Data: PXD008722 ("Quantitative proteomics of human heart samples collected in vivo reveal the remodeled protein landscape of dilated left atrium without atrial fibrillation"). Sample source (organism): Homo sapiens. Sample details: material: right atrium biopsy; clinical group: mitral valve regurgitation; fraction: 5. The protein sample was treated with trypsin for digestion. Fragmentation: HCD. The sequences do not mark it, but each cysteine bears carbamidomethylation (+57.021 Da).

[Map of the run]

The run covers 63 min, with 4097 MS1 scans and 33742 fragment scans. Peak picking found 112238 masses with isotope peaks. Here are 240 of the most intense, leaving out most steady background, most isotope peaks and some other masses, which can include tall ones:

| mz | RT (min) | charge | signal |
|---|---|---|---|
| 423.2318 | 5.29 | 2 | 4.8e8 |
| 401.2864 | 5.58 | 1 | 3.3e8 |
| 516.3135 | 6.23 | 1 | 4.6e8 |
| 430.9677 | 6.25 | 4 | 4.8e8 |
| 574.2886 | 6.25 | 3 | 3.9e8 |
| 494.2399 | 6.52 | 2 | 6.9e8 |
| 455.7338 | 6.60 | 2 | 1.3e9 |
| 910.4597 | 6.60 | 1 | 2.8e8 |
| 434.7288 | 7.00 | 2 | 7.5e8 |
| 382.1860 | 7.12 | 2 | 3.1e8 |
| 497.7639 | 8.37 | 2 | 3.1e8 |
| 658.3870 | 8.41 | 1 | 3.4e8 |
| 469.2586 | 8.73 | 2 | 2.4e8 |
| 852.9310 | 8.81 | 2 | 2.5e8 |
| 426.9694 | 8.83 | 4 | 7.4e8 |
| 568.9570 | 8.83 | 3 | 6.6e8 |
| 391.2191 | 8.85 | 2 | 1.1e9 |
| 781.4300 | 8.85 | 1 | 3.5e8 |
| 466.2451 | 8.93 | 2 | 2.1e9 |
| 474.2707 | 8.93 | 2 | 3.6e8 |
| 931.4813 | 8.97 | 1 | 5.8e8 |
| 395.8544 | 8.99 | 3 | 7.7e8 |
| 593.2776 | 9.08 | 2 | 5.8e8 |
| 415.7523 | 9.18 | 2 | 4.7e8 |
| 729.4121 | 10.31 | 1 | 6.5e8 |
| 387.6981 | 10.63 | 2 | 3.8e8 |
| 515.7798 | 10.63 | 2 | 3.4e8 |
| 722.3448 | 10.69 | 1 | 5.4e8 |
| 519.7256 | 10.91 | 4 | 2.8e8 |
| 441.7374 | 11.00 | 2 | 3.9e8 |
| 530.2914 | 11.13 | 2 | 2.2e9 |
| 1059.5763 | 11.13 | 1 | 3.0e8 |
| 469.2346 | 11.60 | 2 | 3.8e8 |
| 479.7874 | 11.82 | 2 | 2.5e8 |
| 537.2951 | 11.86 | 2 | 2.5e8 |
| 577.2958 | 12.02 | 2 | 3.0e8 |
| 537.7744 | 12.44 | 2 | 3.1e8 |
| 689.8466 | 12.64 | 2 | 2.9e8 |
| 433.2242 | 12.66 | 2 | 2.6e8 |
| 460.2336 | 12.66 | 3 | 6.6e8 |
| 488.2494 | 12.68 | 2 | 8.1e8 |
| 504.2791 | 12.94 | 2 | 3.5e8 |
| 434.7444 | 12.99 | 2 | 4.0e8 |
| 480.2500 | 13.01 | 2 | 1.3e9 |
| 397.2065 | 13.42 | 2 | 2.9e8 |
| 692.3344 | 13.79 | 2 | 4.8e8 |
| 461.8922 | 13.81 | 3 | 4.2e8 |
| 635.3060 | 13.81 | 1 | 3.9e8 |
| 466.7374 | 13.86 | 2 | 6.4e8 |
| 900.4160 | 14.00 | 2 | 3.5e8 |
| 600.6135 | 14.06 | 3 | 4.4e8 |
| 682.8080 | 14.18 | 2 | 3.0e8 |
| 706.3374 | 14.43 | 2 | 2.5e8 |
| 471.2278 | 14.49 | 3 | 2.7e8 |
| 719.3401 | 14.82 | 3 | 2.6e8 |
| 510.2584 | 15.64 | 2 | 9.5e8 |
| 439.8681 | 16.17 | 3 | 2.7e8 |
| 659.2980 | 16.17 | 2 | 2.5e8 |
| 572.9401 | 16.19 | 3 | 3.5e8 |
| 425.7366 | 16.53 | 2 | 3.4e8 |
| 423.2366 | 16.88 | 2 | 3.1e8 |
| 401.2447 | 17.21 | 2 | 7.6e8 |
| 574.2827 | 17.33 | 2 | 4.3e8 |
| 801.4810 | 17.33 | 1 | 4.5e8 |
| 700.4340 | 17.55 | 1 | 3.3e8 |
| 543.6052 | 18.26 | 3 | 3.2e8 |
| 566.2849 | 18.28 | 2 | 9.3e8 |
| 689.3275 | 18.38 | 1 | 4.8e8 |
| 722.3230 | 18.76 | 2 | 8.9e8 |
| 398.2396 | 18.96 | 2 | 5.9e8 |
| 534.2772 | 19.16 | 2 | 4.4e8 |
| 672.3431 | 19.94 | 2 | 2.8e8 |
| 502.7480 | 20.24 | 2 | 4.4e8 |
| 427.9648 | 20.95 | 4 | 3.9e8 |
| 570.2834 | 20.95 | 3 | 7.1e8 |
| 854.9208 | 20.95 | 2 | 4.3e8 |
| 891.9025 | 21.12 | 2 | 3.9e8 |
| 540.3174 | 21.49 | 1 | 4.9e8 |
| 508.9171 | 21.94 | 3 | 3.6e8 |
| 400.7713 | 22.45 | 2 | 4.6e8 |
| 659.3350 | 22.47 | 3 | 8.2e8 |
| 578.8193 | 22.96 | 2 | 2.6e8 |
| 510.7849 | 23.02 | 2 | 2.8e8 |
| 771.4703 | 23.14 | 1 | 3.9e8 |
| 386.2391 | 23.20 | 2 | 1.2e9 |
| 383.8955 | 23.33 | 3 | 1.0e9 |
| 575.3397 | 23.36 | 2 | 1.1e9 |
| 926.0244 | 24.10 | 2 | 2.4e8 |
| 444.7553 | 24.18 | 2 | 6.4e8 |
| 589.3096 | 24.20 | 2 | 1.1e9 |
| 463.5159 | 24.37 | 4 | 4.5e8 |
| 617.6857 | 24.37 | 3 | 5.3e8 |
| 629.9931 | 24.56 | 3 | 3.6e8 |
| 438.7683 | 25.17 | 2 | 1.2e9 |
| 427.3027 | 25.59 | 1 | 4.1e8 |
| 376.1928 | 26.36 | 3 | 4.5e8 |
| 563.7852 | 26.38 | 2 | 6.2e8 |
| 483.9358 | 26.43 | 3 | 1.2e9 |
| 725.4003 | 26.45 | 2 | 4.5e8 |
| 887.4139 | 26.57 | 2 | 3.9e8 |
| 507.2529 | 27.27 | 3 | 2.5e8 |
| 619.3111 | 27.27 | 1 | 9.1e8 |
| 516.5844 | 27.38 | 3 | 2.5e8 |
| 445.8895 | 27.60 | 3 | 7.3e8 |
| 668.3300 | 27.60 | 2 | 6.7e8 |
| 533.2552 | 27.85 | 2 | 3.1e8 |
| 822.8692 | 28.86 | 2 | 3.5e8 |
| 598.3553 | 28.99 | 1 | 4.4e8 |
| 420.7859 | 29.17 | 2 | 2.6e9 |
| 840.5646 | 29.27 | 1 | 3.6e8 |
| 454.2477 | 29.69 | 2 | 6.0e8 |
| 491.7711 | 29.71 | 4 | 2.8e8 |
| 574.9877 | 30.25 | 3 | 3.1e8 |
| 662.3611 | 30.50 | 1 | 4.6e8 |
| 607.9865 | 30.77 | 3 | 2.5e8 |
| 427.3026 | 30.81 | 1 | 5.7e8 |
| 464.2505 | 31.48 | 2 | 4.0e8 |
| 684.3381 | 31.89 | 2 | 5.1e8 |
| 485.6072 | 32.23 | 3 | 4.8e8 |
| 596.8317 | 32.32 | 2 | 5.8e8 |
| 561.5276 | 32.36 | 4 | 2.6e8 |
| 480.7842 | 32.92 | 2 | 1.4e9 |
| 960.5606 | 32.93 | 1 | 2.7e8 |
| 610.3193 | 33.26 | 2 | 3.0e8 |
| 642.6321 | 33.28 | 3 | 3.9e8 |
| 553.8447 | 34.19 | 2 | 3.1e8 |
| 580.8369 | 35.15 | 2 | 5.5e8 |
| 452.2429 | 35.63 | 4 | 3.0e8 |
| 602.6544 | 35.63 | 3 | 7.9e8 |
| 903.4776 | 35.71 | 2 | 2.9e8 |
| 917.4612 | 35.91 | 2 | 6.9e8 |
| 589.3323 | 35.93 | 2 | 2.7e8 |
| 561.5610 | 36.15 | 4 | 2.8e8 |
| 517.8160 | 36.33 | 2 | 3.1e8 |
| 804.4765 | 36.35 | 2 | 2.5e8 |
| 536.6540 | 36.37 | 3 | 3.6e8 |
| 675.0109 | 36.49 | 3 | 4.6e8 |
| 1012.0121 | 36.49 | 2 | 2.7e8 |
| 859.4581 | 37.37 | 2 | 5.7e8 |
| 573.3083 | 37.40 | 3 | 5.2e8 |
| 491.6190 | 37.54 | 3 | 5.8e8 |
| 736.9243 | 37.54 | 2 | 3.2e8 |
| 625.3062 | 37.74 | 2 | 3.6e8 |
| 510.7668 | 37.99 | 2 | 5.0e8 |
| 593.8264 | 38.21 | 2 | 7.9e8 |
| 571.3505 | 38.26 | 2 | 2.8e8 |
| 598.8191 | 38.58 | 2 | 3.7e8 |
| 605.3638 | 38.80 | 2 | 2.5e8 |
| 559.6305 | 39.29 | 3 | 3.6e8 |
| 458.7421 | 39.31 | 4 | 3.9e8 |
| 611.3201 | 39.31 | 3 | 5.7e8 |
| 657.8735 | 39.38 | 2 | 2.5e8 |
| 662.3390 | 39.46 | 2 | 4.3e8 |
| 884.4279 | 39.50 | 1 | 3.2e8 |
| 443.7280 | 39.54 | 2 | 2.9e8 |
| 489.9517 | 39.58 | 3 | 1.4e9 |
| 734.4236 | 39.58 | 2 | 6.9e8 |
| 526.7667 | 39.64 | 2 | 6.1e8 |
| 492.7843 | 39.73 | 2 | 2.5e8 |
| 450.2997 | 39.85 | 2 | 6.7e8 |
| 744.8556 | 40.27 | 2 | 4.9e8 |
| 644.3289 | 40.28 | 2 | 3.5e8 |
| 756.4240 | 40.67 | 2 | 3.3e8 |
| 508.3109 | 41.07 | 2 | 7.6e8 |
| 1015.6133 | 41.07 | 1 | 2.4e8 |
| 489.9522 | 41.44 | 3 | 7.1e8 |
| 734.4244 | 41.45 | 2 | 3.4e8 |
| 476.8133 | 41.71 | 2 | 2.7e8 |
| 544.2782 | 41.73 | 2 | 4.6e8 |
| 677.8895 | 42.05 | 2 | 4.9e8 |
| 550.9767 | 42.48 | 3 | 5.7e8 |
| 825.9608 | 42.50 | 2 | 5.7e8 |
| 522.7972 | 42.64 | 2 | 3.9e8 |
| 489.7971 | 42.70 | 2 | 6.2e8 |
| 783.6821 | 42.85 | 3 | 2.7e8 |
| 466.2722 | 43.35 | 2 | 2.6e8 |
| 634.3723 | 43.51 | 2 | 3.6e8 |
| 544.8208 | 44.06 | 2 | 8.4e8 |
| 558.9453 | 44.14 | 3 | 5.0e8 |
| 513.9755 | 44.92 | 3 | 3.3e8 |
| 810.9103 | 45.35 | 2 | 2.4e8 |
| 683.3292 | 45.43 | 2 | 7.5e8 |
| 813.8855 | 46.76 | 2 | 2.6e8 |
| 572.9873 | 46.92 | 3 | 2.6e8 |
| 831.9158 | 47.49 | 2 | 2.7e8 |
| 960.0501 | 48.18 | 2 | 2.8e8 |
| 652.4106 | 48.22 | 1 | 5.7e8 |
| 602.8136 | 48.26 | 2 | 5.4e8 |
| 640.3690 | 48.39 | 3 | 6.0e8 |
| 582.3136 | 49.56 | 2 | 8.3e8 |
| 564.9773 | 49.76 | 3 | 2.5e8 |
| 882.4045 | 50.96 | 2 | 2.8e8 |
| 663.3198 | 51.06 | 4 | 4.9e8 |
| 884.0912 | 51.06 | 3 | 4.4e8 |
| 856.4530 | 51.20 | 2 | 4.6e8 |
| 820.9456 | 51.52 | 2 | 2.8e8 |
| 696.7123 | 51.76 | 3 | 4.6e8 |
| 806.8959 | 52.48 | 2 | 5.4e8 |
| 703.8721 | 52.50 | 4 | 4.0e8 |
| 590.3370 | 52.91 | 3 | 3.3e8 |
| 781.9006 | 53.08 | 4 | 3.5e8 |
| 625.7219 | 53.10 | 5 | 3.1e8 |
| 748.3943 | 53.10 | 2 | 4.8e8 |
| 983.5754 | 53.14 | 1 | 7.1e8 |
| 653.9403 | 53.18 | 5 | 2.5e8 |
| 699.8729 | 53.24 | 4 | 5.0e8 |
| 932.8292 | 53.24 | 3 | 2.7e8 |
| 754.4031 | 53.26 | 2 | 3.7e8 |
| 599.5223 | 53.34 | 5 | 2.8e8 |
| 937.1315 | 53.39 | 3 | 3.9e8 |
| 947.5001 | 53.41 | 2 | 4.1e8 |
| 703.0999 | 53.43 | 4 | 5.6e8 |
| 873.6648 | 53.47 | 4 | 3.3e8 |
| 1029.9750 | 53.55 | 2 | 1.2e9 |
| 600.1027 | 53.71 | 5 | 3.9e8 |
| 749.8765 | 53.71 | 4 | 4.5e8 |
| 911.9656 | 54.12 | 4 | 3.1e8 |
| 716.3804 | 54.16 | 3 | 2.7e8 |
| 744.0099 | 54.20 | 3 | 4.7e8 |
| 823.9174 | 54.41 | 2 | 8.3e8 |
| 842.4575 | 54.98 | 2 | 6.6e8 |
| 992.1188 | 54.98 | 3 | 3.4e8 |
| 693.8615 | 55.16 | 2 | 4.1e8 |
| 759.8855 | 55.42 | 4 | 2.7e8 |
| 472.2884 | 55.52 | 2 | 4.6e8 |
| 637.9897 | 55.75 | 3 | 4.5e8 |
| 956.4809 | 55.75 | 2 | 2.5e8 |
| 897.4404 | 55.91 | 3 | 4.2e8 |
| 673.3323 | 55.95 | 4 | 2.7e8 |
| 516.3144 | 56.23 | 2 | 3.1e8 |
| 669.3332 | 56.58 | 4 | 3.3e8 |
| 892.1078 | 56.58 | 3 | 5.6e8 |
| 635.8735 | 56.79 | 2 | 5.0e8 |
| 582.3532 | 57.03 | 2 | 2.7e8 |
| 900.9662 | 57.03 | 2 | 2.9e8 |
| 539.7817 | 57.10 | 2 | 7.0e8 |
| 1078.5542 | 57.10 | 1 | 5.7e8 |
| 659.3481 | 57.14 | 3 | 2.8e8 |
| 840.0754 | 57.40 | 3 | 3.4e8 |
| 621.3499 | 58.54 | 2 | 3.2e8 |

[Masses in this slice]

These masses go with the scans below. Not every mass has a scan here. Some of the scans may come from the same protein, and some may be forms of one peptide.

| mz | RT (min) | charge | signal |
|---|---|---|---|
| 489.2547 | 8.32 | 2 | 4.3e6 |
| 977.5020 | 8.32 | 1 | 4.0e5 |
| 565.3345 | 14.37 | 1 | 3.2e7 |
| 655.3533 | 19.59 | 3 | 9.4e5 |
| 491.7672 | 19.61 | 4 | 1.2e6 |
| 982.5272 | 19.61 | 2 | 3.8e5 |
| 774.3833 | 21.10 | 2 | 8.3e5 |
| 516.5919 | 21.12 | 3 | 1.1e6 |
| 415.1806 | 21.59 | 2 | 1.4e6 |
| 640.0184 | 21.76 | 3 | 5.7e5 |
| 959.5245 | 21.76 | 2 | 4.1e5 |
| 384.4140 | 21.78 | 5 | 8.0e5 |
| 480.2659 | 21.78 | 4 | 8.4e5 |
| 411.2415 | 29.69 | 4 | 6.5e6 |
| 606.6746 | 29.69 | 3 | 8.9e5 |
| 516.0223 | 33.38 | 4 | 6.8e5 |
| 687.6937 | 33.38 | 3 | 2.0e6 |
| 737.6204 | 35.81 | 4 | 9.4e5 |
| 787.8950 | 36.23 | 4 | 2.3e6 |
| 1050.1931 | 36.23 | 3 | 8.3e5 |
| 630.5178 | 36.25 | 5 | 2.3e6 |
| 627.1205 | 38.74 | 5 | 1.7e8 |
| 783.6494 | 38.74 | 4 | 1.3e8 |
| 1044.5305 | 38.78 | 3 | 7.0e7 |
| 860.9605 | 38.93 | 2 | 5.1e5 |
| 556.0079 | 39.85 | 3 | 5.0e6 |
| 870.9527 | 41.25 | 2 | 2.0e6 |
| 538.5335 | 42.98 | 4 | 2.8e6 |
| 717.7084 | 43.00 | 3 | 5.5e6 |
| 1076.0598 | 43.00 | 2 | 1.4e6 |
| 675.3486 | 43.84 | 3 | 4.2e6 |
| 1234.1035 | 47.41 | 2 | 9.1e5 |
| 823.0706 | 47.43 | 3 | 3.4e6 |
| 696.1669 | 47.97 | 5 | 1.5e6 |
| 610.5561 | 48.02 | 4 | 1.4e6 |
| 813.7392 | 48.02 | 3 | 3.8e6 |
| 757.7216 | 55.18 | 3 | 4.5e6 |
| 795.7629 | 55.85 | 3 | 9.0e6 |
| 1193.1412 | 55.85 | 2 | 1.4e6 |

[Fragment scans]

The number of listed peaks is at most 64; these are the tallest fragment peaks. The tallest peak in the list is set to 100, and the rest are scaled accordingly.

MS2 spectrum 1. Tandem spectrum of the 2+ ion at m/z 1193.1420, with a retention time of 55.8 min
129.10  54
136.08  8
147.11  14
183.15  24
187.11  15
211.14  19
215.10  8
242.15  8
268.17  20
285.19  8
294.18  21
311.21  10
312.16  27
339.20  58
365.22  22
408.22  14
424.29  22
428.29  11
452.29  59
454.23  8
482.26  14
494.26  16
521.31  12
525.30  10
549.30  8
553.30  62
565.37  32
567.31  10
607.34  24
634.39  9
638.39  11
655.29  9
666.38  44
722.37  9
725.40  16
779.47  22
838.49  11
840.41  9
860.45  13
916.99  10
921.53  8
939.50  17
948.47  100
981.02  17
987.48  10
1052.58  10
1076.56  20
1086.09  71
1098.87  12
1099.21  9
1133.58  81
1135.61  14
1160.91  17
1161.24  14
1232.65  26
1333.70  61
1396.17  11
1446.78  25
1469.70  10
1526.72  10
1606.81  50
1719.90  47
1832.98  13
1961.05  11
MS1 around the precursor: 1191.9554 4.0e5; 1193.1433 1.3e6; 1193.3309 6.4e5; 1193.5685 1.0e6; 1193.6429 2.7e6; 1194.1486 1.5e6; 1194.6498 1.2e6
Ion assignments: y(1)-H2O 129.10, y(1) 147.11, internal-PI-CO 183.15, a(2) 187.11, internal-PI 211.14, b(2) 215.10, internal-IGA 242.15, internal-PIG 268.17, internal-VGK 285.19, y(2) 294.18, b(3) 312.16, internal-PIGA 339.20, y(3) 365.22, internal-PIGAI 452.29, b(5) 482.26, y(4) 494.26, a(6) 525.30, b(6) 553.30, internal-PIGAII 565.37, y(5) 607.34, a(7) 638.39, internal-PEDIEA 655.29, b(7) 666.38, y(6) 722.37, b(8) 779.47, y(15)(2+) 860.45, y(16)(2+) 916.99, b(9) 939.50, y(8) 948.47, y(18)(2+) 981.02, b(10) 1052.58, y(9) 1076.56, y(20)(2+) 1086.09, y(10) 1133.58, y(11) 1232.65, y(12) 1333.70, y(13) 1446.78, y(14) 1606.81, y(15) 1719.90, y(16) 1832.98, y(18) 1961.05
Interpretation: DVPIGAIICITVGKPEDIEAFK
Confidence: 0.99
From: Dihydrolipoyllysine-residue acetyltransferase component of pyruvate dehydrogenase complex, mitochondrial (DLAT, P10515)

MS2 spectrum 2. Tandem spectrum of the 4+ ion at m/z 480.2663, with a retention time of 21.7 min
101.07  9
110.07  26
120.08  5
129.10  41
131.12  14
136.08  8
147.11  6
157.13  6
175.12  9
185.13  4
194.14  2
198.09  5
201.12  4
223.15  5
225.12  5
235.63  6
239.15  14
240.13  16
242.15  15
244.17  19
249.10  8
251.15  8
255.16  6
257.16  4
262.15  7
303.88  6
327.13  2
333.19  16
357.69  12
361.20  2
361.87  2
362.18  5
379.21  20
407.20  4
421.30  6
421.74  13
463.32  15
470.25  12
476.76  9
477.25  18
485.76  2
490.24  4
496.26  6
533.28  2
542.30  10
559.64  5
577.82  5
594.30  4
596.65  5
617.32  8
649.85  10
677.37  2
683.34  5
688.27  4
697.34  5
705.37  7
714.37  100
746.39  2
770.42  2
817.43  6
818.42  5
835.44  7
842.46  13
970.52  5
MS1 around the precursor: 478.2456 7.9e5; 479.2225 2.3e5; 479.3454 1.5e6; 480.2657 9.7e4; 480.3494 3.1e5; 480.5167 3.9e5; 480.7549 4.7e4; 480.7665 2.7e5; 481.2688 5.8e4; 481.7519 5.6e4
Ion assignments: Imm-Q 101.07, Imm-H 110.07, Imm-F 120.08, internal-AL-CO 157.13, y(1) 175.12, internal-AL 185.13, internal-HL-CO 223.15, b(2)-NH3 225.12, y(4)(2+) 235.63, b(2) 242.15, internal-HL 251.15, internal-QK 257.16, y(2) 262.15, y(3) 333.19, y(6)(2+) 357.69, b(3)-H2O 361.20, y(9)(3+) 361.87, b(3)-NH3 362.18, b(3) 379.21, y(7)(2+) 421.74, y(4) 470.25, y(8)-H2O(2+) 476.76, y(8)-NH3(2+) 477.25, y(8)(2+) 485.76, y(9)(2+) 542.30, y(15)(3+) 559.64, y(10)(2+) 577.82, y(5) 617.32, y(12)(2+) 649.85, b(6) 677.37, y(6)-NH3 697.34, y(13)-NH3(2+) 705.37, y(6) 714.37, b(7)-H2O 746.39, y(14)(2+) 770.42, b(8)-H2O 817.43, b(8)-NH3 818.42, b(8) 835.44, y(7) 842.46, y(8) 970.52
Interpretation: LQHLQGSALQKPFHASR
Confidence: 0.99
From: Coiled-coil domain-containing protein 22 (CCDC22, O60826)

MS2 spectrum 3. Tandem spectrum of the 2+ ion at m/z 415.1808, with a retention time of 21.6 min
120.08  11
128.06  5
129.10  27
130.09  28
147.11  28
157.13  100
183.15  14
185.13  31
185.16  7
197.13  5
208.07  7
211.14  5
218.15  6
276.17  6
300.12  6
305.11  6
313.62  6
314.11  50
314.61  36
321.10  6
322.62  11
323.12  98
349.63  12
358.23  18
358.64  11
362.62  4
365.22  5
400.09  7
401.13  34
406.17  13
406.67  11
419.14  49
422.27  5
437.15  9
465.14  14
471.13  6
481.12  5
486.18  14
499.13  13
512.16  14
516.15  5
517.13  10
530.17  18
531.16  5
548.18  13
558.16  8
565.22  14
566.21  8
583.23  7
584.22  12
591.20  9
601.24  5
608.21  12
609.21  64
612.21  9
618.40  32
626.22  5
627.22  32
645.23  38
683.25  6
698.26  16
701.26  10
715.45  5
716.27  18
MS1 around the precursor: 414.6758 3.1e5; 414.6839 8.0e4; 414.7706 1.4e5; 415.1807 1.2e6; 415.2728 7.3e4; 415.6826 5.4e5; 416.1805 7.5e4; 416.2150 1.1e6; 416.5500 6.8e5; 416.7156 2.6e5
Ion assignments: -
Interpretation: none found

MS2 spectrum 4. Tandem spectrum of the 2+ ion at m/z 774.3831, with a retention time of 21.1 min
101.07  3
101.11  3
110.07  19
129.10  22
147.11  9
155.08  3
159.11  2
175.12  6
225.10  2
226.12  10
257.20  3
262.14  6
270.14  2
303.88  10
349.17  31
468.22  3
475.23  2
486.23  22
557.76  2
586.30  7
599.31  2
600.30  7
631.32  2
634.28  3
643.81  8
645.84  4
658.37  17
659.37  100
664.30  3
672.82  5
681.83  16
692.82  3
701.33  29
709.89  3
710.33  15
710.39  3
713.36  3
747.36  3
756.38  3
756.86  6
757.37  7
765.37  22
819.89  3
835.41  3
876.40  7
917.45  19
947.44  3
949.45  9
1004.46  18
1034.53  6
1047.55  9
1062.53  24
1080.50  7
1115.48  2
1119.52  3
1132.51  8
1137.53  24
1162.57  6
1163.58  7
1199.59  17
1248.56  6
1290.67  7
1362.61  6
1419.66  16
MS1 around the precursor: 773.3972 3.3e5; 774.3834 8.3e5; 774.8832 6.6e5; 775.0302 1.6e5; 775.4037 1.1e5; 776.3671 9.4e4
Ion assignments: Imm-Q 101.07, a(1) 101.11, Imm-H 110.07, y(1)-H2O 129.10, y(1) 147.11, internal-GP 155.08, internal-HS 225.10, internal-PQ 226.12, y(2) 262.14, y(3) 349.17, y(4)-H2O 468.22, b(9)(2+) 475.23, y(4) 486.23, y(5) 599.31, b(11)(2+) 600.30, b(6) 631.32, b(12)(2+) 643.81, y(12)-H2O(2+) 672.82, y(12)(2+) 681.83, b(13)-NH3(2+) 692.82, b(13)(2+) 701.33, y(13)(2+) 710.33, y(6) 713.36, precursor-H2O(2+) 765.37, b(8) 835.41, y(8) 917.45, b(9) 949.45, a(10) 1034.53, b(10) 1062.53, y(9) 1080.50, y(10)-H2O 1119.52, y(10) 1137.53, b(11) 1199.59, y(11)-NH3 1248.56, y(13) 1419.66
Interpretation: KGPQGYGFNLHSDK
Confidence: 0.99
From: Na(+)/H(+) exchange regulatory cofactor NHE-RF2 (NHERF2, Q15599)
Apparently also in the isolation window: SVTEQGAELSNEER, 2+, precursor 774.86. Ions: y(1) 175.12, y(5) 634.28, y(6) 747.36, y(7) 876.40, y(8) 947.44, y(9) 1004.46, y(10) 1132.51, y(12) 1362.61

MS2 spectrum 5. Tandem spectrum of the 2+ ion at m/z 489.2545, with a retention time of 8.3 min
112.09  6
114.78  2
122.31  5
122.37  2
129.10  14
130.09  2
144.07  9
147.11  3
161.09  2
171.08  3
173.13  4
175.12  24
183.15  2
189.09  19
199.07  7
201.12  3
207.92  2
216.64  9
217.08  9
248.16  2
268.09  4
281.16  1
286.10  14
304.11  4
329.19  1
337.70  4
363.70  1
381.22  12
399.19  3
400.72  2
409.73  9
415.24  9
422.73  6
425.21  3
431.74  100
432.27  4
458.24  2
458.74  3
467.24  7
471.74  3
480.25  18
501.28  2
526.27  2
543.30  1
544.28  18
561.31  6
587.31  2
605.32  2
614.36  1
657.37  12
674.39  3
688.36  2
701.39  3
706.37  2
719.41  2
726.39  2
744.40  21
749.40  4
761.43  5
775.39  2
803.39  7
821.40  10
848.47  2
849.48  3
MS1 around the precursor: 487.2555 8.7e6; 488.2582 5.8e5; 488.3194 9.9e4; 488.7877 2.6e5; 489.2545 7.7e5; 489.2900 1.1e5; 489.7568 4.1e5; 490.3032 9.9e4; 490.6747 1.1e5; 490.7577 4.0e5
Ion assignments: Imm-R-NH3 112.09, internal-SL-CO 173.13, y(1) 175.12, a(2) 189.09, b(2)-H2O 199.07, internal-SL 201.12, b(2) 217.08, y(4)(2+) 281.16, b(3)-H2O 286.10, b(3) 304.11, y(5)-NH3(2+) 329.19, y(5)(2+) 337.70, y(6)(2+) 381.22, b(4)-H2O 399.19, y(3)-NH3 415.24, y(7)-H2O(2+) 422.73, y(7)(2+) 431.74, y(3) 432.27, precursor-H2O(2+) 480.25, y(4)-H2O 543.30, y(4)-NH3 544.28, y(4) 561.31, y(5)-NH3 657.37, y(5) 674.39, y(6)-NH3 744.40, y(6) 761.43, a(7) 775.39, b(7) 803.39
Interpretation: DTSLETRR
Confidence: 0.99
From: Bifunctional purine biosynthesis protein ATIC (ATIC, P31939)

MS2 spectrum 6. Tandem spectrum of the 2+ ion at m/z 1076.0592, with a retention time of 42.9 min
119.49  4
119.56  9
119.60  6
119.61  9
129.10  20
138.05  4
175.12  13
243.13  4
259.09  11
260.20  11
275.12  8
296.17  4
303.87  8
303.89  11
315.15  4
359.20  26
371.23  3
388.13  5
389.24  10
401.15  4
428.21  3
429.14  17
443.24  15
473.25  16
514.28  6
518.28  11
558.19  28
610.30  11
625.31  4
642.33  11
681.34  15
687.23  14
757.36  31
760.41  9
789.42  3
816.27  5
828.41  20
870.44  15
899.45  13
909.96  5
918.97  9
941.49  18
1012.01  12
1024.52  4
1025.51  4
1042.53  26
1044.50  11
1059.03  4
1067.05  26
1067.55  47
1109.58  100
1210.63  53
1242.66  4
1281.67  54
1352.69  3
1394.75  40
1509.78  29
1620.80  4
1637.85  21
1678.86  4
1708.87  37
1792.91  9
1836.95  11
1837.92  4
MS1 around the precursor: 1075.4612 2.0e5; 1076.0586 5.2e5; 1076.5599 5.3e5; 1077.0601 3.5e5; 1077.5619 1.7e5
Ion assignments: y(1) 175.12, internal-WQ 315.15, y(3) 359.20, internal-AQDL 428.21, b(3) 443.24, y(4) 473.25, b(4) 514.28, y(5) 610.30, b(5)-NH3 625.31, b(5) 642.33, y(6) 681.34, b(6) 757.36, y(7) 828.41, b(7) 870.44, y(8) 899.45, y(17)-H2O(2+) 909.96, y(17)(2+) 918.97, b(8) 941.49, y(18)(2+) 1012.01, b(9)-H2O 1024.52, b(9)-NH3 1025.51, b(9) 1042.53, precursor-H2O(2+) 1067.05, precursor-NH3(2+) 1067.55, y(10) 1109.58, y(11) 1210.63, y(12) 1281.67, y(13) 1394.75, y(14) 1509.78, y(15)-NH3 1620.80, y(15) 1637.85, b(15) 1678.86, y(16) 1708.87, b(16) 1792.91
Interpretation: KWQAQDLATPLAFAHNPSR
Confidence: 0.99
From: NAD-dependent protein deacylase sirtuin-5, mitochondrial (SIRT5, Q9NXA8)

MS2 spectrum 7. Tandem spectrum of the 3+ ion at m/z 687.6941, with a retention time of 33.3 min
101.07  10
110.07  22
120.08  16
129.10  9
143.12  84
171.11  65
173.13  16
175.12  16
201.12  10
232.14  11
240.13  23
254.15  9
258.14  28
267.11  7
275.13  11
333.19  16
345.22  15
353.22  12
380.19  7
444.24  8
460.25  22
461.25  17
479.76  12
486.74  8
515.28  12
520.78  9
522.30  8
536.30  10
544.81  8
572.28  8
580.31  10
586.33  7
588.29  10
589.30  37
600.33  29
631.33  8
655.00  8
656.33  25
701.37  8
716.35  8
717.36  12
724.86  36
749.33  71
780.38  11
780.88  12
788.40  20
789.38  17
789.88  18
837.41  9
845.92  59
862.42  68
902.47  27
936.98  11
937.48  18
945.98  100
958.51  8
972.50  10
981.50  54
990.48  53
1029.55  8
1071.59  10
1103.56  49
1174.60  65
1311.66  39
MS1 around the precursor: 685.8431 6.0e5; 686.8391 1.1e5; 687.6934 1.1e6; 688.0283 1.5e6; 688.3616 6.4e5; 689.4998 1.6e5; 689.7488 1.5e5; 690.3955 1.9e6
Ion assignments: Imm-Q 101.07, Imm-H 110.07, a(2) 143.12, b(2) 171.11, internal-SL-CO 173.13, y(1) 175.12, internal-SL 201.12, y(2) 232.14, b(3)-H2O 240.13, b(3) 258.14, internal-EH 267.11, internal-HH 275.13, y(3) 333.19, b(4)-H2O 353.22, internal-LEH 380.19, b(8)(2+) 444.24, y(4) 461.25, b(9)(2+) 479.76, y(8)-H2O(2+) 486.74, b(10)(2+) 536.30, y(5)-NH3 572.28, y(5) 589.30, b(11)(2+) 600.33, y(11)(2+) 656.33, y(12)-NH3(2+) 716.35, y(12)(2+) 724.86, y(6) 749.33, y(13)-H2O(2+) 780.38, y(13)-NH3(2+) 780.88, y(13)(2+) 789.38, y(13)(2+) isotope 789.88, y(14)-NH3(2+) 837.41, y(14)(2+) 845.92, y(7) 862.42, y(15)(2+) 902.47, y(16)-H2O(2+) 936.98, y(16)-NH3(2+) 937.48, y(16)(2+) 945.98, b(9) 958.51, y(17)-H2O(2+) 972.50, y(17)(2+) 981.50, y(8) 990.48, b(10) 1071.59, y(9) 1103.56, y(10) 1174.60, y(11) 1311.66
Interpretation: VASLLEHHALQLCQQTGR
Confidence: 0.99
From: Coiled-coil domain-containing protein 22 (CCDC22, O60826)

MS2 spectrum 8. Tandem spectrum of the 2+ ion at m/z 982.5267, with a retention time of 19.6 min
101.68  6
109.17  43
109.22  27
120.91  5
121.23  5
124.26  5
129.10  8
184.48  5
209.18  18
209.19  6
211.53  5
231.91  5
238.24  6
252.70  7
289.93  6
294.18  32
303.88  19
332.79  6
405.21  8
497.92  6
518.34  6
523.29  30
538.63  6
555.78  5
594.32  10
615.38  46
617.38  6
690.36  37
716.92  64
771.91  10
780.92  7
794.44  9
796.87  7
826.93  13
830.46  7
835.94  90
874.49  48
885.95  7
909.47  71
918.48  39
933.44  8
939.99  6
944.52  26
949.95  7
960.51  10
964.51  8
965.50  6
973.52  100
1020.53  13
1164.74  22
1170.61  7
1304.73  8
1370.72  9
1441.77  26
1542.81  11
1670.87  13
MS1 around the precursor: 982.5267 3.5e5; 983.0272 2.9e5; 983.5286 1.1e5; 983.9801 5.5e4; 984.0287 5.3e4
Ion assignments: y(1)-H2O 129.10, y(2) 294.18, y(3)-NH3 405.21, y(4) 523.29, y(5) 594.32, y(12)(2+) 716.92, b(14)(2+) 771.91, y(7) 794.44, b(15)-H2O(2+) 826.93, b(15)(2+) 835.94, y(15)(2+) 874.49, b(16)(2+) 909.47, b(8) 944.52, precursor-H2O(2+) 973.52, y(9) 1020.53, b(10) 1170.61, y(11) 1304.73, b(12) 1370.72, b(13) 1441.77, b(14) 1542.81, b(15) 1670.87
Interpretation: SELSDKKRPETVATQFK
Confidence: 0.99
From: Unconventional myosin-Ic (MYO1C, O00159)

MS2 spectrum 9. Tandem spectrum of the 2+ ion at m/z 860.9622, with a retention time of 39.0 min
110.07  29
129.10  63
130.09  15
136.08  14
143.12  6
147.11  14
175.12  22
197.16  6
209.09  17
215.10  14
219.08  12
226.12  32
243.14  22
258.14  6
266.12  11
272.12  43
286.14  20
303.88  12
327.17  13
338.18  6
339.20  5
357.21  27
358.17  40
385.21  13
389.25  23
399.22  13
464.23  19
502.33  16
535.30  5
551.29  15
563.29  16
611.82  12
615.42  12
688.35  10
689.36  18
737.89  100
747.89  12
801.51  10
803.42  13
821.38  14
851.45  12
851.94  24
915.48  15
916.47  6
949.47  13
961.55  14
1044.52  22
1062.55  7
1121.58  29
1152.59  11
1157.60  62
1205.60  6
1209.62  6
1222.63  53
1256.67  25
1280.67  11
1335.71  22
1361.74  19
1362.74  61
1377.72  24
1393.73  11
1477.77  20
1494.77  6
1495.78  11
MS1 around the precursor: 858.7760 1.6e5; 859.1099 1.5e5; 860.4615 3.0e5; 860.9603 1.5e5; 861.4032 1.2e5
Ion assignments: y(1)-H2O 129.10, y(1)-NH3 130.09, y(1) 147.11, b(2) 215.10, b(3) 272.12, internal-DGL 286.14, a(4) 357.21, b(4) 385.21, y(3) 389.25, internal-DGLL 399.22, y(4) 502.33, y(10)(2+) 611.82, y(5) 615.42, y(7) 801.51, precursor-H2O(2+) 851.45, precursor-NH3(2+) 851.94, y(8) 961.55, y(9) 1121.58, y(10)-NH3 1205.60, y(10) 1222.63, y(11) 1335.71
Interpretation: VDGLLTCCSVLINKK via the M+1 peak
Confidence: 0.99
From: N(G),N(G)-dimethylarginine dimethylaminohydrolase 1 (DDAH1, O94760)

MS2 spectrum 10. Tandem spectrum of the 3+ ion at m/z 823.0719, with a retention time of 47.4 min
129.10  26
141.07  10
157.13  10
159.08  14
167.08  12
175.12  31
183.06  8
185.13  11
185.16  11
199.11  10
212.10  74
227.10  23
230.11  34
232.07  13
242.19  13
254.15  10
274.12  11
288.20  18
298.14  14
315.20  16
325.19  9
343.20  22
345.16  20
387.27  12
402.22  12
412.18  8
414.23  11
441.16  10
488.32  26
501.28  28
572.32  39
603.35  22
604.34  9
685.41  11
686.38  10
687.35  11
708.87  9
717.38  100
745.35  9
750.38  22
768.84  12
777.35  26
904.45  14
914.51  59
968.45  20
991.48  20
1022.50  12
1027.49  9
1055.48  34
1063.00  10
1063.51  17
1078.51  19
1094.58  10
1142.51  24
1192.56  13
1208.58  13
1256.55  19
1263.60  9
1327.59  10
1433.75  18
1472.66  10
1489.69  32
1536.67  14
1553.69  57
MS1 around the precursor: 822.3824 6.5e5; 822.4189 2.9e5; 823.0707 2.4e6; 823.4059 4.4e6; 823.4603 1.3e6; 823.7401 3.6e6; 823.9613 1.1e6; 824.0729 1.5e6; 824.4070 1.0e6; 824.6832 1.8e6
Ion assignments: b(2)-H2O 141.07, internal-AL-CO 157.13, b(2) 159.08, y(1) 175.12, internal-AL 185.13, internal-PE-CO 199.11, b(3)-H2O 212.10, internal-PE 227.10, b(3) 230.11, internal-AC 232.07, internal-LK 242.19, internal-CL 274.12, y(2) 288.20, internal-PEA 298.14, a(4) 315.20, b(4)-H2O 325.19, b(4) 343.20, internal-LAC 345.16, y(3) 387.27, internal-CLK 402.22, internal-PEAN 412.18, b(5) 414.23, y(4) 488.32, internal-CLKV 501.28, y(5) 603.35, y(6)-CH4SO 686.38, b(7) 687.35, y(13)-CH4SO(2+) 745.35, y(6) 750.38, y(13)-NH3(2+) 768.84, y(13)(2+) 777.35, y(7)-CH4SO 904.45, b(9) 914.51, y(7) 968.45, y(8)-CH4SO 991.48, y(17)(2+) 1027.49, y(8) 1055.48, y(18)(2+) 1063.00, y(18)(2+) isotope 1063.51, y(9)-CH4SO 1078.51, y(9) 1142.51, y(10)-CH4SO 1192.56, y(10) 1256.55, y(11)-CH4SO 1263.60, y(11) 1327.59, y(13)-CH4SO 1489.69, y(13)-NH3 1536.67, y(13) 1553.69
Interpretation: ASALACLKVPEANSSW(diox)M(ox)DTVIR
Confidence: 0.90
From: Dihydrolipoyllysine-residue acetyltransferase component of pyruvate dehydrogenase complex, mitochondrial (DLAT, P10515)

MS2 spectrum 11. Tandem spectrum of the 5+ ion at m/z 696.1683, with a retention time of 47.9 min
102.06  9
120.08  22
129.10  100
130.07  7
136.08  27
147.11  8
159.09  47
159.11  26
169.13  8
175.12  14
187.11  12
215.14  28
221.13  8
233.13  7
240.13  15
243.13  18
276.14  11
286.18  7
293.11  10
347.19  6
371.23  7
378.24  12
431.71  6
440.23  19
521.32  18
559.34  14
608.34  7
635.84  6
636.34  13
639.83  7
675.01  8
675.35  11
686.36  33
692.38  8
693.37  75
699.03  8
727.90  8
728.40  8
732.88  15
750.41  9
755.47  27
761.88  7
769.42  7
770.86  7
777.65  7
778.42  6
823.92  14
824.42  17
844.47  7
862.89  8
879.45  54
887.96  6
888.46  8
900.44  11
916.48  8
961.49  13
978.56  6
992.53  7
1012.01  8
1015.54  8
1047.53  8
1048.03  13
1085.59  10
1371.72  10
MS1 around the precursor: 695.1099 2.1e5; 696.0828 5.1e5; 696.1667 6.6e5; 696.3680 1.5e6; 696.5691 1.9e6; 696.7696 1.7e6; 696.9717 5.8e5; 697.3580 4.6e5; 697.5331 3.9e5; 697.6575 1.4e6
Ion assignments: Imm-E 102.06, Imm-F 120.08, Imm-Y 136.08, Imm-W 159.09, y(1) 175.12, a(2) 215.14, b(2) 243.13, internal-FQ 276.14, internal-LAT 286.18, internal-YE 293.11, y(6)(2+) 347.19, b(3) 371.23, y(7)-NH3(2+) 431.71, y(7)(2+) 440.23, y(4) 521.32, internal-PPKEGV 608.34, b(11)(2+) 635.84, y(5) 636.34, y(18)(3+) 675.01, y(18)(3+) isotope 675.35, y(13)(2+) 686.36, b(12)(2+) 692.38, y(6) 693.37, b(13)(2+) 727.90, b(13)(2+) isotope 728.40, y(14)(2+) 750.41, b(14)-H2O(2+) 769.42, b(14)(2+) 778.42, y(15)(2+) 823.92, y(15)(2+) isotope 824.42, y(7) 879.45, y(16)(2+) 887.96, y(16)(2+) isotope 888.46, y(17)(2+) 961.49, b(9) 978.56, y(8) 992.53, y(18)(2+) 1012.01, y(19)-CH4SO(2+) 1015.54, y(19)(2+) 1047.53, y(19)(2+) isotope 1048.03, y(13) 1371.72
Interpretation: LEKPPKEGVYELATFQM(ox)KPGGPALWGDAFKR
Confidence: 0.99
From: Protein NipSnap homolog 3A (NIPSNAP3A, Q9UFN0)

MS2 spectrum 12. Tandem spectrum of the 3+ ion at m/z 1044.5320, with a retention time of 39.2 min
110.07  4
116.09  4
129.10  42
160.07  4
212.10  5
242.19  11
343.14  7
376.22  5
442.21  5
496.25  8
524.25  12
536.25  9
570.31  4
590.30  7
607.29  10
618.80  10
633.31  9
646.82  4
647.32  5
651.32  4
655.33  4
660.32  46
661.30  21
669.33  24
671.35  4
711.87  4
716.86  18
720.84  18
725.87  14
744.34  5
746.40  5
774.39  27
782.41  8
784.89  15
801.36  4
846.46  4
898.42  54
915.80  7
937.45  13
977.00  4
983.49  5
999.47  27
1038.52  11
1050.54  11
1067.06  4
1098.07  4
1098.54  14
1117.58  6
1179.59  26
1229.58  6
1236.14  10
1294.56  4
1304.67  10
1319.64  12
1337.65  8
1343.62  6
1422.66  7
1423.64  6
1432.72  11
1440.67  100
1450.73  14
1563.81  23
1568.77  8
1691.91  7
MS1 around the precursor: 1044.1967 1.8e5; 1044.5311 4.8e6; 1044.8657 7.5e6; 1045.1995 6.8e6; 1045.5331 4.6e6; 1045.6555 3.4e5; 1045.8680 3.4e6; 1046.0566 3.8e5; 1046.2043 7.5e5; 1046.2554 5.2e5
Ion assignments: Imm-H 110.07, y(1)-H2O 129.10, internal-PN 212.10, internal-LK 242.19, internal-PNM 343.14, y(3) 376.22, internal-PNMV 442.21, a(5) 496.25, b(5) 524.25, y(4) 536.25, b(10)(2+) 590.30, y(5) 607.29, b(11)(2+) 618.80, a(6) 633.31, b(12)-H2O(2+) 660.32, b(6) 661.30, b(12)(2+) 669.33, b(13)-H2O(2+) 716.86, y(13)(2+) 720.84, b(13)(2+) 725.87, y(6) 744.34, a(7) 746.40, b(7) 774.39, b(14)(2+) 782.41, y(14)(2+) 784.89, y(7) 801.36, b(15)(2+) 846.46, y(8) 898.42, b(8) 937.45, y(18)(2+) 977.00, y(9) 999.47, precursor-H2O(3+) 1038.52, b(9) 1050.54, b(19)(2+) 1067.06, y(20)(2+) 1098.07, y(10) 1098.54, b(20)(2+) 1117.58, y(11) 1229.58, y(22)(2+) 1236.14, y(23)(2+) 1304.67, b(12)-H2O 1319.64, b(12) 1337.65, y(12) 1343.62, y(13)-H2O 1422.66, y(13)-NH3 1423.64, b(13)-H2O 1432.72, y(13) 1440.67, b(13) 1450.73, b(14) 1563.81, y(14) 1568.77, b(15) 1691.91
Interpretation: ALSDHHIYLEGTLLKPNMVTPGHACTQK
Confidence: 0.99
From: Fructose-bisphosphate aldolase A (ALDOA, P04075)

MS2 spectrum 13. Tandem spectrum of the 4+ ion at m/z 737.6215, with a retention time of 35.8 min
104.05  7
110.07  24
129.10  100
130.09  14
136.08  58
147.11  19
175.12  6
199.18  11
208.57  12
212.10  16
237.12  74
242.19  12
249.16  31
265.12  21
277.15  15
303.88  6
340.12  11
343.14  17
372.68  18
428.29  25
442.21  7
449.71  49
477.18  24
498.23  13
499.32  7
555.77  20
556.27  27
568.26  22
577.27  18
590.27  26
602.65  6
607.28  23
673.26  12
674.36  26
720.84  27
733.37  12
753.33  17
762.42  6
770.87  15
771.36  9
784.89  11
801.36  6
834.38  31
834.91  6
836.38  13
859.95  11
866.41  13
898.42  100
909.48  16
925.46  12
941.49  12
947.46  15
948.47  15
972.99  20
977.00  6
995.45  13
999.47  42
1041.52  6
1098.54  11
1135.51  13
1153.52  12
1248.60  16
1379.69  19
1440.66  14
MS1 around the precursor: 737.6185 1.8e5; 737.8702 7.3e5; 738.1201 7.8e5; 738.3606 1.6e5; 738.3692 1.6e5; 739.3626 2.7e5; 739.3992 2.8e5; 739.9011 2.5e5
Compared with scan 12, this peptide measures about 184.12 Da lighter. Shared peaks include that scan's y(7), y(8), y(9), y(10), y(13), y(13)(2+), y(14)(2+) and y(18)(2+). Moved by the same mass: that scan's b(5) to 340.12 (b(3) here), b(6) to 477.18 (b(4) here), b(7) to 590.27 (b(5) here), b(8) to 753.33 (b(6) here), b(9) to 866.41 (b(7) here).
Ion assignments: Imm-M 104.05, Imm-H 110.07, y(1)-H2O 129.10, y(1)-NH3 130.09, Imm-Y 136.08, y(1) 147.11, internal-PN 212.10, internal-LK 242.19, internal-IY-CO 249.16, internal-IY 277.15, b(3) 340.12, internal-PNM 343.14, y(6)(2+) 372.68, internal-PNMV 442.21, y(8)(2+) 449.71, b(4) 477.18, b(8)(2+) 498.23, b(10)-H2O(2+) 568.26, b(10)(2+) 577.27, b(5) 590.27, y(5) 607.28, y(13)(2+) 720.84, precursor-NH3(4+) 733.37, b(6) 753.33, y(14)(2+) 784.89, y(7) 801.36, b(15)(2+) 859.95, b(7) 866.41, y(8) 898.42, b(16)(2+) 925.46, y(18)(2+) 977.00, b(8) 995.45, y(9) 999.47, y(19)(2+) 1041.52, y(10) 1098.54, b(10)-H2O 1135.51, b(10) 1153.52, b(11)-H2O 1248.60, b(12) 1379.69, y(13) 1440.66
Interpretation: SDHHIYLEGTLLKPNMVTPGHACTQK
Confidence: 0.99
From: Fructose-bisphosphate aldolase A (ALDOA, P04075)

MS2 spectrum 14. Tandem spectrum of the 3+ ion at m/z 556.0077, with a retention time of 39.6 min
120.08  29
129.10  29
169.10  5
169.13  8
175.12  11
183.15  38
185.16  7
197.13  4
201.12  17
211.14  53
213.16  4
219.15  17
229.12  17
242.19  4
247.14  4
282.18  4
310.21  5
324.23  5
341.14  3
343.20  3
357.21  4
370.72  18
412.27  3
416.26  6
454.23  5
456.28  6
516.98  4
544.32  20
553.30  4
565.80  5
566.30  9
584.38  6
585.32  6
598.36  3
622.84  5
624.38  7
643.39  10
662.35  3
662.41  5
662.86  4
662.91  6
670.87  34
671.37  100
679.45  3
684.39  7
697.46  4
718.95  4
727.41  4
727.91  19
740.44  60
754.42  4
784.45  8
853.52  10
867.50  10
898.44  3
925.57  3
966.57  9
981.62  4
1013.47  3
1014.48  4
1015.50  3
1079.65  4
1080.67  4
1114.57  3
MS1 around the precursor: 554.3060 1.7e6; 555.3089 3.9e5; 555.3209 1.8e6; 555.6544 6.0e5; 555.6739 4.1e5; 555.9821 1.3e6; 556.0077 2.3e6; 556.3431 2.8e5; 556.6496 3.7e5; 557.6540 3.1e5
Ion assignments: -
Interpretation: no reliable match
A peptide near this m/z would explain some peaks: FVGDPALVLNDIHKK, 3+, precursor 555.98. Ions: b(2) 247.14, y(3) 412.27, y(6) 754.42, y(7) 867.50, y(8) 966.57, y(9) 1079.65

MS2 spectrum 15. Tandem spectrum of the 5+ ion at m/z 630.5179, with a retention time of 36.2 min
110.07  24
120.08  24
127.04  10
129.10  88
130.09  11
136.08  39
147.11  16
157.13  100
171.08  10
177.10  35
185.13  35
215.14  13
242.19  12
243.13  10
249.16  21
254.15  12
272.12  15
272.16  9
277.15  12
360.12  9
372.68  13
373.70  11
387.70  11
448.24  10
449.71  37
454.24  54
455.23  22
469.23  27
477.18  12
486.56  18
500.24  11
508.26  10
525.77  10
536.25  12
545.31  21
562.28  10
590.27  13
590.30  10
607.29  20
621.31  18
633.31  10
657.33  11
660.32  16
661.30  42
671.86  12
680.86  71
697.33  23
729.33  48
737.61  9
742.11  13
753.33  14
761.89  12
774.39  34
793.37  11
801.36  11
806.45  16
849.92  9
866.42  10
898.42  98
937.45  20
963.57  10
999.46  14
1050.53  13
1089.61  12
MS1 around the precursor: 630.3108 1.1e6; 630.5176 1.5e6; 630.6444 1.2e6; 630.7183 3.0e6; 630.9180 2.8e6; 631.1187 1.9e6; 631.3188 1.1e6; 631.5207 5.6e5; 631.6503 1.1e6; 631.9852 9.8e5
Relative to scan 12, this peptide measures about 16.98 Da heavier. Recurring here: that scan's b(8), b(9), b(10)(2+), y(4), y(5), y(7), y(8) and y(9). Shifted by that mass, divided by the ion's charge: that scan's y(13)(2+) to 729.33, y(14)(2+) to 793.37.
Ion assignments: Imm-H 110.07, y(1)-H2O 129.10, y(1)-NH3 130.09, Imm-Y 136.08, y(1) 147.11, a(2) 157.13, b(2) 185.13, internal-TL 215.14, internal-LK 242.19, internal-LE 243.13, internal-IY-CO 249.16, b(3)-H2O 254.15, b(3) 272.16, internal-IY 277.15, internal-PN(deam)M(ox) 360.12, y(6)(2+) 372.68, b(7)(2+) 387.70, y(8)(2+) 449.71, b(8)(2+) 469.23, internal-SDHH 477.18, y(13)(3+) 486.56, y(9)(2+) 500.24, b(9)(2+) 525.77, y(4) 536.25, b(10)(2+) 590.30, y(5) 607.29, a(6) 633.31, y(18)(3+) 657.33, b(12)-H2O(2+) 660.32, b(6) 661.30, y(13)-CH4SO(2+) 697.33, y(13)(2+) 729.33, b(7) 774.39, y(14)(2+) 793.37, y(7) 801.36, y(15)(2+) 849.92, y(8) 898.42, b(8) 937.45, y(9) 999.46, b(9) 1050.53
Interpretation: ALSDHHIYLEGTLLKPN(deam)M(ox)VTPGHACTQK
Confidence: 0.90
From: Fructose-bisphosphate aldolase A (ALDOA, P04075)

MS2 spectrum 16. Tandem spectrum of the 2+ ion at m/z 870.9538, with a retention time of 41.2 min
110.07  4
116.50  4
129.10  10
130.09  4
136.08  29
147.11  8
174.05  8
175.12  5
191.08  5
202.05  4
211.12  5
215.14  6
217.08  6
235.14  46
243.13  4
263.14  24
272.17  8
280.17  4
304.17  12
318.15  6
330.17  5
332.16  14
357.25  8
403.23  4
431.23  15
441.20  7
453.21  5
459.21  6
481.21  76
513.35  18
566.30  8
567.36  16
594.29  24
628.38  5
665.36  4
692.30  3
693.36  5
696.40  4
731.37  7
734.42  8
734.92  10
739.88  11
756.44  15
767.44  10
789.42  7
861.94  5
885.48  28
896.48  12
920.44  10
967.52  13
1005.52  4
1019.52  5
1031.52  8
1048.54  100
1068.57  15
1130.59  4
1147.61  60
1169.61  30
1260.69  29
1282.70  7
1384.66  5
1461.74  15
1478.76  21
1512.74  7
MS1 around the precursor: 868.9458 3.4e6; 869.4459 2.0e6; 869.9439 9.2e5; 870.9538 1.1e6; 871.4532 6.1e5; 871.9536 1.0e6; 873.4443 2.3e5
Ion assignments: y(1) 175.12, a(2) 215.14, b(2) 243.13, y(2) 272.17, b(3) 330.17, b(4)-H2O 441.20, b(4) 459.21, y(5) 567.36, y(6) 696.40, y(7) 767.44, y(8) 896.48, y(9) 967.52, y(10) 1068.57, y(11) 1169.61, y(12) 1282.70
Interpretation: ELSEITTAEAEPVVPR
Confidence: 0.99
From: Hamartin (TSC1, Q92574)

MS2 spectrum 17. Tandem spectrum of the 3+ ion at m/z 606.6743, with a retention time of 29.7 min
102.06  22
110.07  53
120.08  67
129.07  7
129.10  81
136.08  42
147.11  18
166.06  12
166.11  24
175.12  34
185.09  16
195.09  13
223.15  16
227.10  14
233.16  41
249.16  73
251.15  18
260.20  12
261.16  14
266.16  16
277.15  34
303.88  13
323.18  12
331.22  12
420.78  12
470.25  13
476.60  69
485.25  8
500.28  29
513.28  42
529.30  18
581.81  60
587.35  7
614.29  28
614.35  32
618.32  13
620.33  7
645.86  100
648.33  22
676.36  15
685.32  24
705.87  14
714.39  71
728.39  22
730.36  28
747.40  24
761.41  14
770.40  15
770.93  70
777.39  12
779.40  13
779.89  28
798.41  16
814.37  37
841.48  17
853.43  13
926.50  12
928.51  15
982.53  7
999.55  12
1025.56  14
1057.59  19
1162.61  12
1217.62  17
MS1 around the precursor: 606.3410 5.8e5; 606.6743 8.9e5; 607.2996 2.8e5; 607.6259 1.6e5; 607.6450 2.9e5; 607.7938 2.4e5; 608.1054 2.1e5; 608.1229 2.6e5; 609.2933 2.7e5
Ion assignments: Imm-E 102.06, Imm-H 110.07, Imm-Y 136.08, y(2)(2+) 166.11, y(1) 175.12, a(2) 249.16, b(2) 277.15, y(2) 331.22, y(11)(3+) 476.60, y(8)(2+) 500.28, y(9)(2+) 581.81, y(10)(2+) 645.86, y(11)-NH3(2+) 705.87, y(11)(2+) 714.39, y(12)(2+) 770.93, y(8)-NH3 982.53, y(8) 999.55, y(9) 1162.61
Interpretation: YIIHKYPSLELERR via the M+1 peak
Confidence: 0.99
From: Heterochromatin protein 1-binding protein 3 (HP1BP3, Q5SSJ5)

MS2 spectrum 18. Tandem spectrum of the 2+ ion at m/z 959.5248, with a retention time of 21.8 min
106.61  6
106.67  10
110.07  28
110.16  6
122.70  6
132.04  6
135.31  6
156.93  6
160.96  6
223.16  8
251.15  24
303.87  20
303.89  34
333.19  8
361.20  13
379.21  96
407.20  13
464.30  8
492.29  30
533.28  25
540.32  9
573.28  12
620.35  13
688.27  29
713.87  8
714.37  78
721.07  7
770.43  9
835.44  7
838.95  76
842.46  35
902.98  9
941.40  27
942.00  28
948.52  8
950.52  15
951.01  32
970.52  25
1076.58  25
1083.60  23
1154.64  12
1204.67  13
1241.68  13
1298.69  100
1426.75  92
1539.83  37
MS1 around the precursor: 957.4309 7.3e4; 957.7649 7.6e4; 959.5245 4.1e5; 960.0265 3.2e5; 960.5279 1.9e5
The same neutral mass as scan 2, in a different charge state and at about the same time. The peaks in common include scan 2's b(3), b(8), y(3), y(6), y(7), y(8) and y(14)(2+).
Ion assignments: Imm-H 110.07, internal-HL-CO 223.16, internal-HL 251.15, y(3) 333.19, b(3)-H2O 361.20, b(3) 379.21, a(4) 464.30, b(4) 492.29, b(5) 620.35, y(13)(2+) 713.87, y(6) 714.37, y(14)(2+) 770.43, b(8) 835.44, y(15)(2+) 838.95, y(7) 842.46, y(16)(2+) 902.98, b(9) 948.52, precursor-H2O(2+) 950.52, precursor-NH3(2+) 951.01, y(8) 970.52, b(10) 1076.58, y(9) 1083.60, y(10) 1154.64, b(11) 1204.67, y(11) 1241.68, y(12) 1298.69, y(13) 1426.75, y(14) 1539.83
Interpretation: LQHLQGSALQKPFHASR
Confidence: 0.99
From: Coiled-coil domain-containing protein 22 (CCDC22, O60826)

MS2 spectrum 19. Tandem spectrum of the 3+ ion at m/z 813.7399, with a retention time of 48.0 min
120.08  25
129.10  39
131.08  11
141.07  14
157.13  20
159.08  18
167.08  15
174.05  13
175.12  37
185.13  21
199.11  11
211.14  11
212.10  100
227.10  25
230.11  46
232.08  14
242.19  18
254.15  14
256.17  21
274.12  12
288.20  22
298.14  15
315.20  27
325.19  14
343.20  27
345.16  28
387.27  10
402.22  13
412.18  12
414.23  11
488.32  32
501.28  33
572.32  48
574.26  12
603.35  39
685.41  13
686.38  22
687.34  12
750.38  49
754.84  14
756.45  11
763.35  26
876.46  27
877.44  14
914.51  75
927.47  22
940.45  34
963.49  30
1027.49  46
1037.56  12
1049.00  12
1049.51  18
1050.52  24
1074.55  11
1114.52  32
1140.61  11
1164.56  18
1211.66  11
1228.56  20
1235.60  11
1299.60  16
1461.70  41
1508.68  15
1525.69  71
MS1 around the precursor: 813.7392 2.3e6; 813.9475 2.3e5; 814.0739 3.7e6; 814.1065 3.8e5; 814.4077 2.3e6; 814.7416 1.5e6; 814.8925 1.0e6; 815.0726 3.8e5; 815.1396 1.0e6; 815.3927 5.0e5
Compared with scan 10, this peptide measures about 28.00 Da lighter. Recurring here: scan 10's b(5), b(9), y(1), y(2), y(3), y(4), y(5) and y(6). Moved by the same mass: scan 10's y(7) to 940.45, y(8) to 1027.49, y(9) to 1114.52, y(10) to 1228.56, y(11) to 1299.60.
Ion assignments: a(2) 131.08, b(2)-H2O 141.07, internal-AL-CO 157.13, b(2) 159.08, y(1) 175.12, internal-AL 185.13, internal-PE-CO 199.11, b(3)-H2O 212.10, internal-PE 227.10, b(3) 230.11, internal-AC 232.08, internal-LK 242.19, internal-ALA 256.17, internal-CL 274.12, y(2) 288.20, internal-PEA 298.14, a(4) 315.20, b(4)-H2O 325.19, b(4) 343.20, internal-LAC 345.16, y(3) 387.27, internal-CLK 402.22, internal-PEAN 412.18, b(5) 414.23, y(4) 488.32, internal-CLKV 501.28, b(6) 574.26, y(5) 603.35, y(6)-CH4SO 686.38, y(6) 750.38, y(13)-NH3(2+) 754.84, y(13)(2+) 763.35, y(7)-CH4SO 876.46, b(9) 914.51, y(7) 940.45, y(8)-CH4SO 963.49, y(8) 1027.49, y(18)(2+) 1049.00, y(18)(2+) isotope 1049.51, y(9)-CH4SO 1050.52, y(9) 1114.52, b(11) 1140.61, y(10)-CH4SO 1164.56, y(10) 1228.56, y(11)-CH4SO 1235.60, y(11) 1299.60, y(13)-CH4SO 1461.70, y(13)-NH3 1508.68, y(13) 1525.69
Interpretation: ASALACLKVPEANSSW(kyn)M(ox)DTVIR
Confidence: 0.90
From: Dihydrolipoyllysine-residue acetyltransferase component of pyruvate dehydrogenase complex, mitochondrial (DLAT, P10515)

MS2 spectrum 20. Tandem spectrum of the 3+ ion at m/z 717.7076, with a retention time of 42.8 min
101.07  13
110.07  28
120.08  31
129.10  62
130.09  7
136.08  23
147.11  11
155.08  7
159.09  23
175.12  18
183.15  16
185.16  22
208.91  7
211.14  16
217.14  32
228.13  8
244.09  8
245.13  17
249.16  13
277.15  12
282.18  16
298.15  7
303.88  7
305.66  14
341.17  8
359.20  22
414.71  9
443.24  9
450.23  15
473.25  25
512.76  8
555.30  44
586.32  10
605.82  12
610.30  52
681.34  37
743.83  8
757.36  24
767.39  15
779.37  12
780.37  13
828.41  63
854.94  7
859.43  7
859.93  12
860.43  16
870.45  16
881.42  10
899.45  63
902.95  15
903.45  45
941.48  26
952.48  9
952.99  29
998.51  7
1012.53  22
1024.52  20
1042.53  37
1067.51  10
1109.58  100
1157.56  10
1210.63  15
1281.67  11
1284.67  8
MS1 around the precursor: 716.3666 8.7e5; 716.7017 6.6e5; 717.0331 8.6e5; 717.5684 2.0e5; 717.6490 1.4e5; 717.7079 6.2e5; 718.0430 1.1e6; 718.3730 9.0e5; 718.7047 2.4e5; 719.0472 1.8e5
Same neutral mass as scan 6, at another charge and at about the same time. The peaks in common include scan 6's y(4), y(5), y(6), y(7), y(8), y(10), y(11) and y(12).
Ion assignments: Imm-Q 101.07, Imm-H 110.07, Imm-F 120.08, Imm-W 159.09, y(1) 175.12, internal-PL-CO 183.15, internal-PL 211.14, internal-QD 244.09, internal-PLA 282.18, b(2)-NH3 298.15, y(5)(2+) 305.66, y(6)(2+) 341.17, y(3) 359.20, y(7)(2+) 414.71, b(3) 443.24, y(8)(2+) 450.23, y(4) 473.25, b(9)-H2O(2+) 512.76, y(10)(2+) 555.30, y(11)(2+) 605.82, y(5) 610.30, y(6) 681.34, b(6) 757.36, y(7) 828.41, y(16)(2+) 854.94, b(7) 870.45, y(8) 899.45, b(8) 941.48, y(9) 1012.53, b(9)-H2O 1024.52, b(9) 1042.53, y(10) 1109.58, y(11) 1210.63, y(12) 1281.67
Interpretation: KWQAQDLATPLAFAHNPSR
Confidence: 0.99
From: NAD-dependent protein deacylase sirtuin-5, mitochondrial (SIRT5, Q9NXA8)

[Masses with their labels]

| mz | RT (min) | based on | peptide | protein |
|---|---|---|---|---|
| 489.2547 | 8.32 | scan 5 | DTSLETRR | ATIC |
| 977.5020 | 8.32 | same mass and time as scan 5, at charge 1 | DTSLETRR | ATIC |
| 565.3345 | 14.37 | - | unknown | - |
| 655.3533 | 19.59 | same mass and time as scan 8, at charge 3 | SELSDKKRPETVATQFK | MYO1C |
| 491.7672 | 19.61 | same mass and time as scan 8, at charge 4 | SELSDKKRPETVATQFK | MYO1C |
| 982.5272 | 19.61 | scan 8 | SELSDKKRPETVATQFK | MYO1C |
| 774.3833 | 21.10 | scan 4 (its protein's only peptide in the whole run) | KGPQGYGFNLHSDK | NHERF2 (rests on one peptide) |
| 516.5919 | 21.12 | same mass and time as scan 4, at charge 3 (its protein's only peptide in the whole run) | KGPQGYGFNLHSDK | NHERF2 (rests on one peptide) |
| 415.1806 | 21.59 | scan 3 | unknown | - |
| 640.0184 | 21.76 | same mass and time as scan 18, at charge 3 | LQHLQGSALQKPFHASR | CCDC22 |
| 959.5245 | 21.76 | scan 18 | LQHLQGSALQKPFHASR | CCDC22 |
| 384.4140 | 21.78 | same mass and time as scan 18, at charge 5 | LQHLQGSALQKPFHASR | CCDC22 |
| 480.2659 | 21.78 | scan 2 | LQHLQGSALQKPFHASR | CCDC22 |
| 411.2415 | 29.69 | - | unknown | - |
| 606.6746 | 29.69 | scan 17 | YIIHKYPSLELERR via the M+1 peak | HP1BP3 |
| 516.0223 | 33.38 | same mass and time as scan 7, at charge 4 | VASLLEHHALQLCQQTGR | CCDC22 |
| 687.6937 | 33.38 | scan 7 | VASLLEHHALQLCQQTGR | CCDC22 |
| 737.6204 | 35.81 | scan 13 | SDHHIYLEGTLLKPNMVTPGHACTQK | ALDOA |
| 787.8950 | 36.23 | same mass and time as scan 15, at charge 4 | ALSDHHIYLEGTLLKPN(deam)M(ox)VTPGHACTQK | ALDOA |
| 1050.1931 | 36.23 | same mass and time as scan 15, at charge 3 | ALSDHHIYLEGTLLKPN(deam)M(ox)VTPGHACTQK | ALDOA |
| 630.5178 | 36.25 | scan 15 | ALSDHHIYLEGTLLKPN(deam)M(ox)VTPGHACTQK | ALDOA |
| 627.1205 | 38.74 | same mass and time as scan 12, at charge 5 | ALSDHHIYLEGTLLKPNMVTPGHACTQK | ALDOA |
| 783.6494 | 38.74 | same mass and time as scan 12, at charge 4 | ALSDHHIYLEGTLLKPNMVTPGHACTQK | ALDOA |
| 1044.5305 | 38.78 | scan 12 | ALSDHHIYLEGTLLKPNMVTPGHACTQK | ALDOA |
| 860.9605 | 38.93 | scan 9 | VDGLLTCCSVLINKK via the M+1 peak | DDAH1 |
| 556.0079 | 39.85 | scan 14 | unknown | - |
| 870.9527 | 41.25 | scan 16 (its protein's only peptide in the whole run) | ELSEITTAEAEPVVPR | TSC1 (rests on one peptide) |
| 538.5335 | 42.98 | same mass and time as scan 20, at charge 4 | KWQAQDLATPLAFAHNPSR | SIRT5 |
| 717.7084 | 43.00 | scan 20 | KWQAQDLATPLAFAHNPSR | SIRT5 |
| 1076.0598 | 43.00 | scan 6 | KWQAQDLATPLAFAHNPSR | SIRT5 |
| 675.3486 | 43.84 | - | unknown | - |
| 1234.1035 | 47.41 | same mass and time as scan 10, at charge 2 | ASALACLKVPEANSSW(diox)M(ox)DTVIR | DLAT |
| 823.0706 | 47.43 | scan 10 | ASALACLKVPEANSSW(diox)M(ox)DTVIR | DLAT |
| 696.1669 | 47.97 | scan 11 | LEKPPKEGVYELATFQM(ox)KPGGPALWGDAFKR | NIPSNAP3A |
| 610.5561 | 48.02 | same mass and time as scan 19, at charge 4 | ASALACLKVPEANSSW(kyn)M(ox)DTVIR | DLAT |
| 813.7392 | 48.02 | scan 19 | ASALACLKVPEANSSW(kyn)M(ox)DTVIR | DLAT |
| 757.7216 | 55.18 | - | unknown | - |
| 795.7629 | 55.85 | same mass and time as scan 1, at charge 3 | DVPIGAIICITVGKPEDIEAFK | DLAT |
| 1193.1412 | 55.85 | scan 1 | DVPIGAIICITVGKPEDIEAFK | DLAT |

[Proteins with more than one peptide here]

- Scans 1, 10 and 19: 2 peptides of Dihydrolipoyllysine-residue acetyltransferase component of pyruvate dehydrogenase complex, mitochondrial (DLAT, P10515). These scans cover residues 156-177 and 483-504 of its 647 residues.
- Scans 2, 7 and 18: 2 peptides of Coiled-coil domain-containing protein 22 (CCDC22, O60826). These scans cover residues 152-168 and 203-220 of its 627 residues.
- Scans 12, 13 and 15: 2 peptides of Fructose-bisphosphate aldolase A (ALDOA, P04075). These scans cover residues 216-243 of its 364 residues.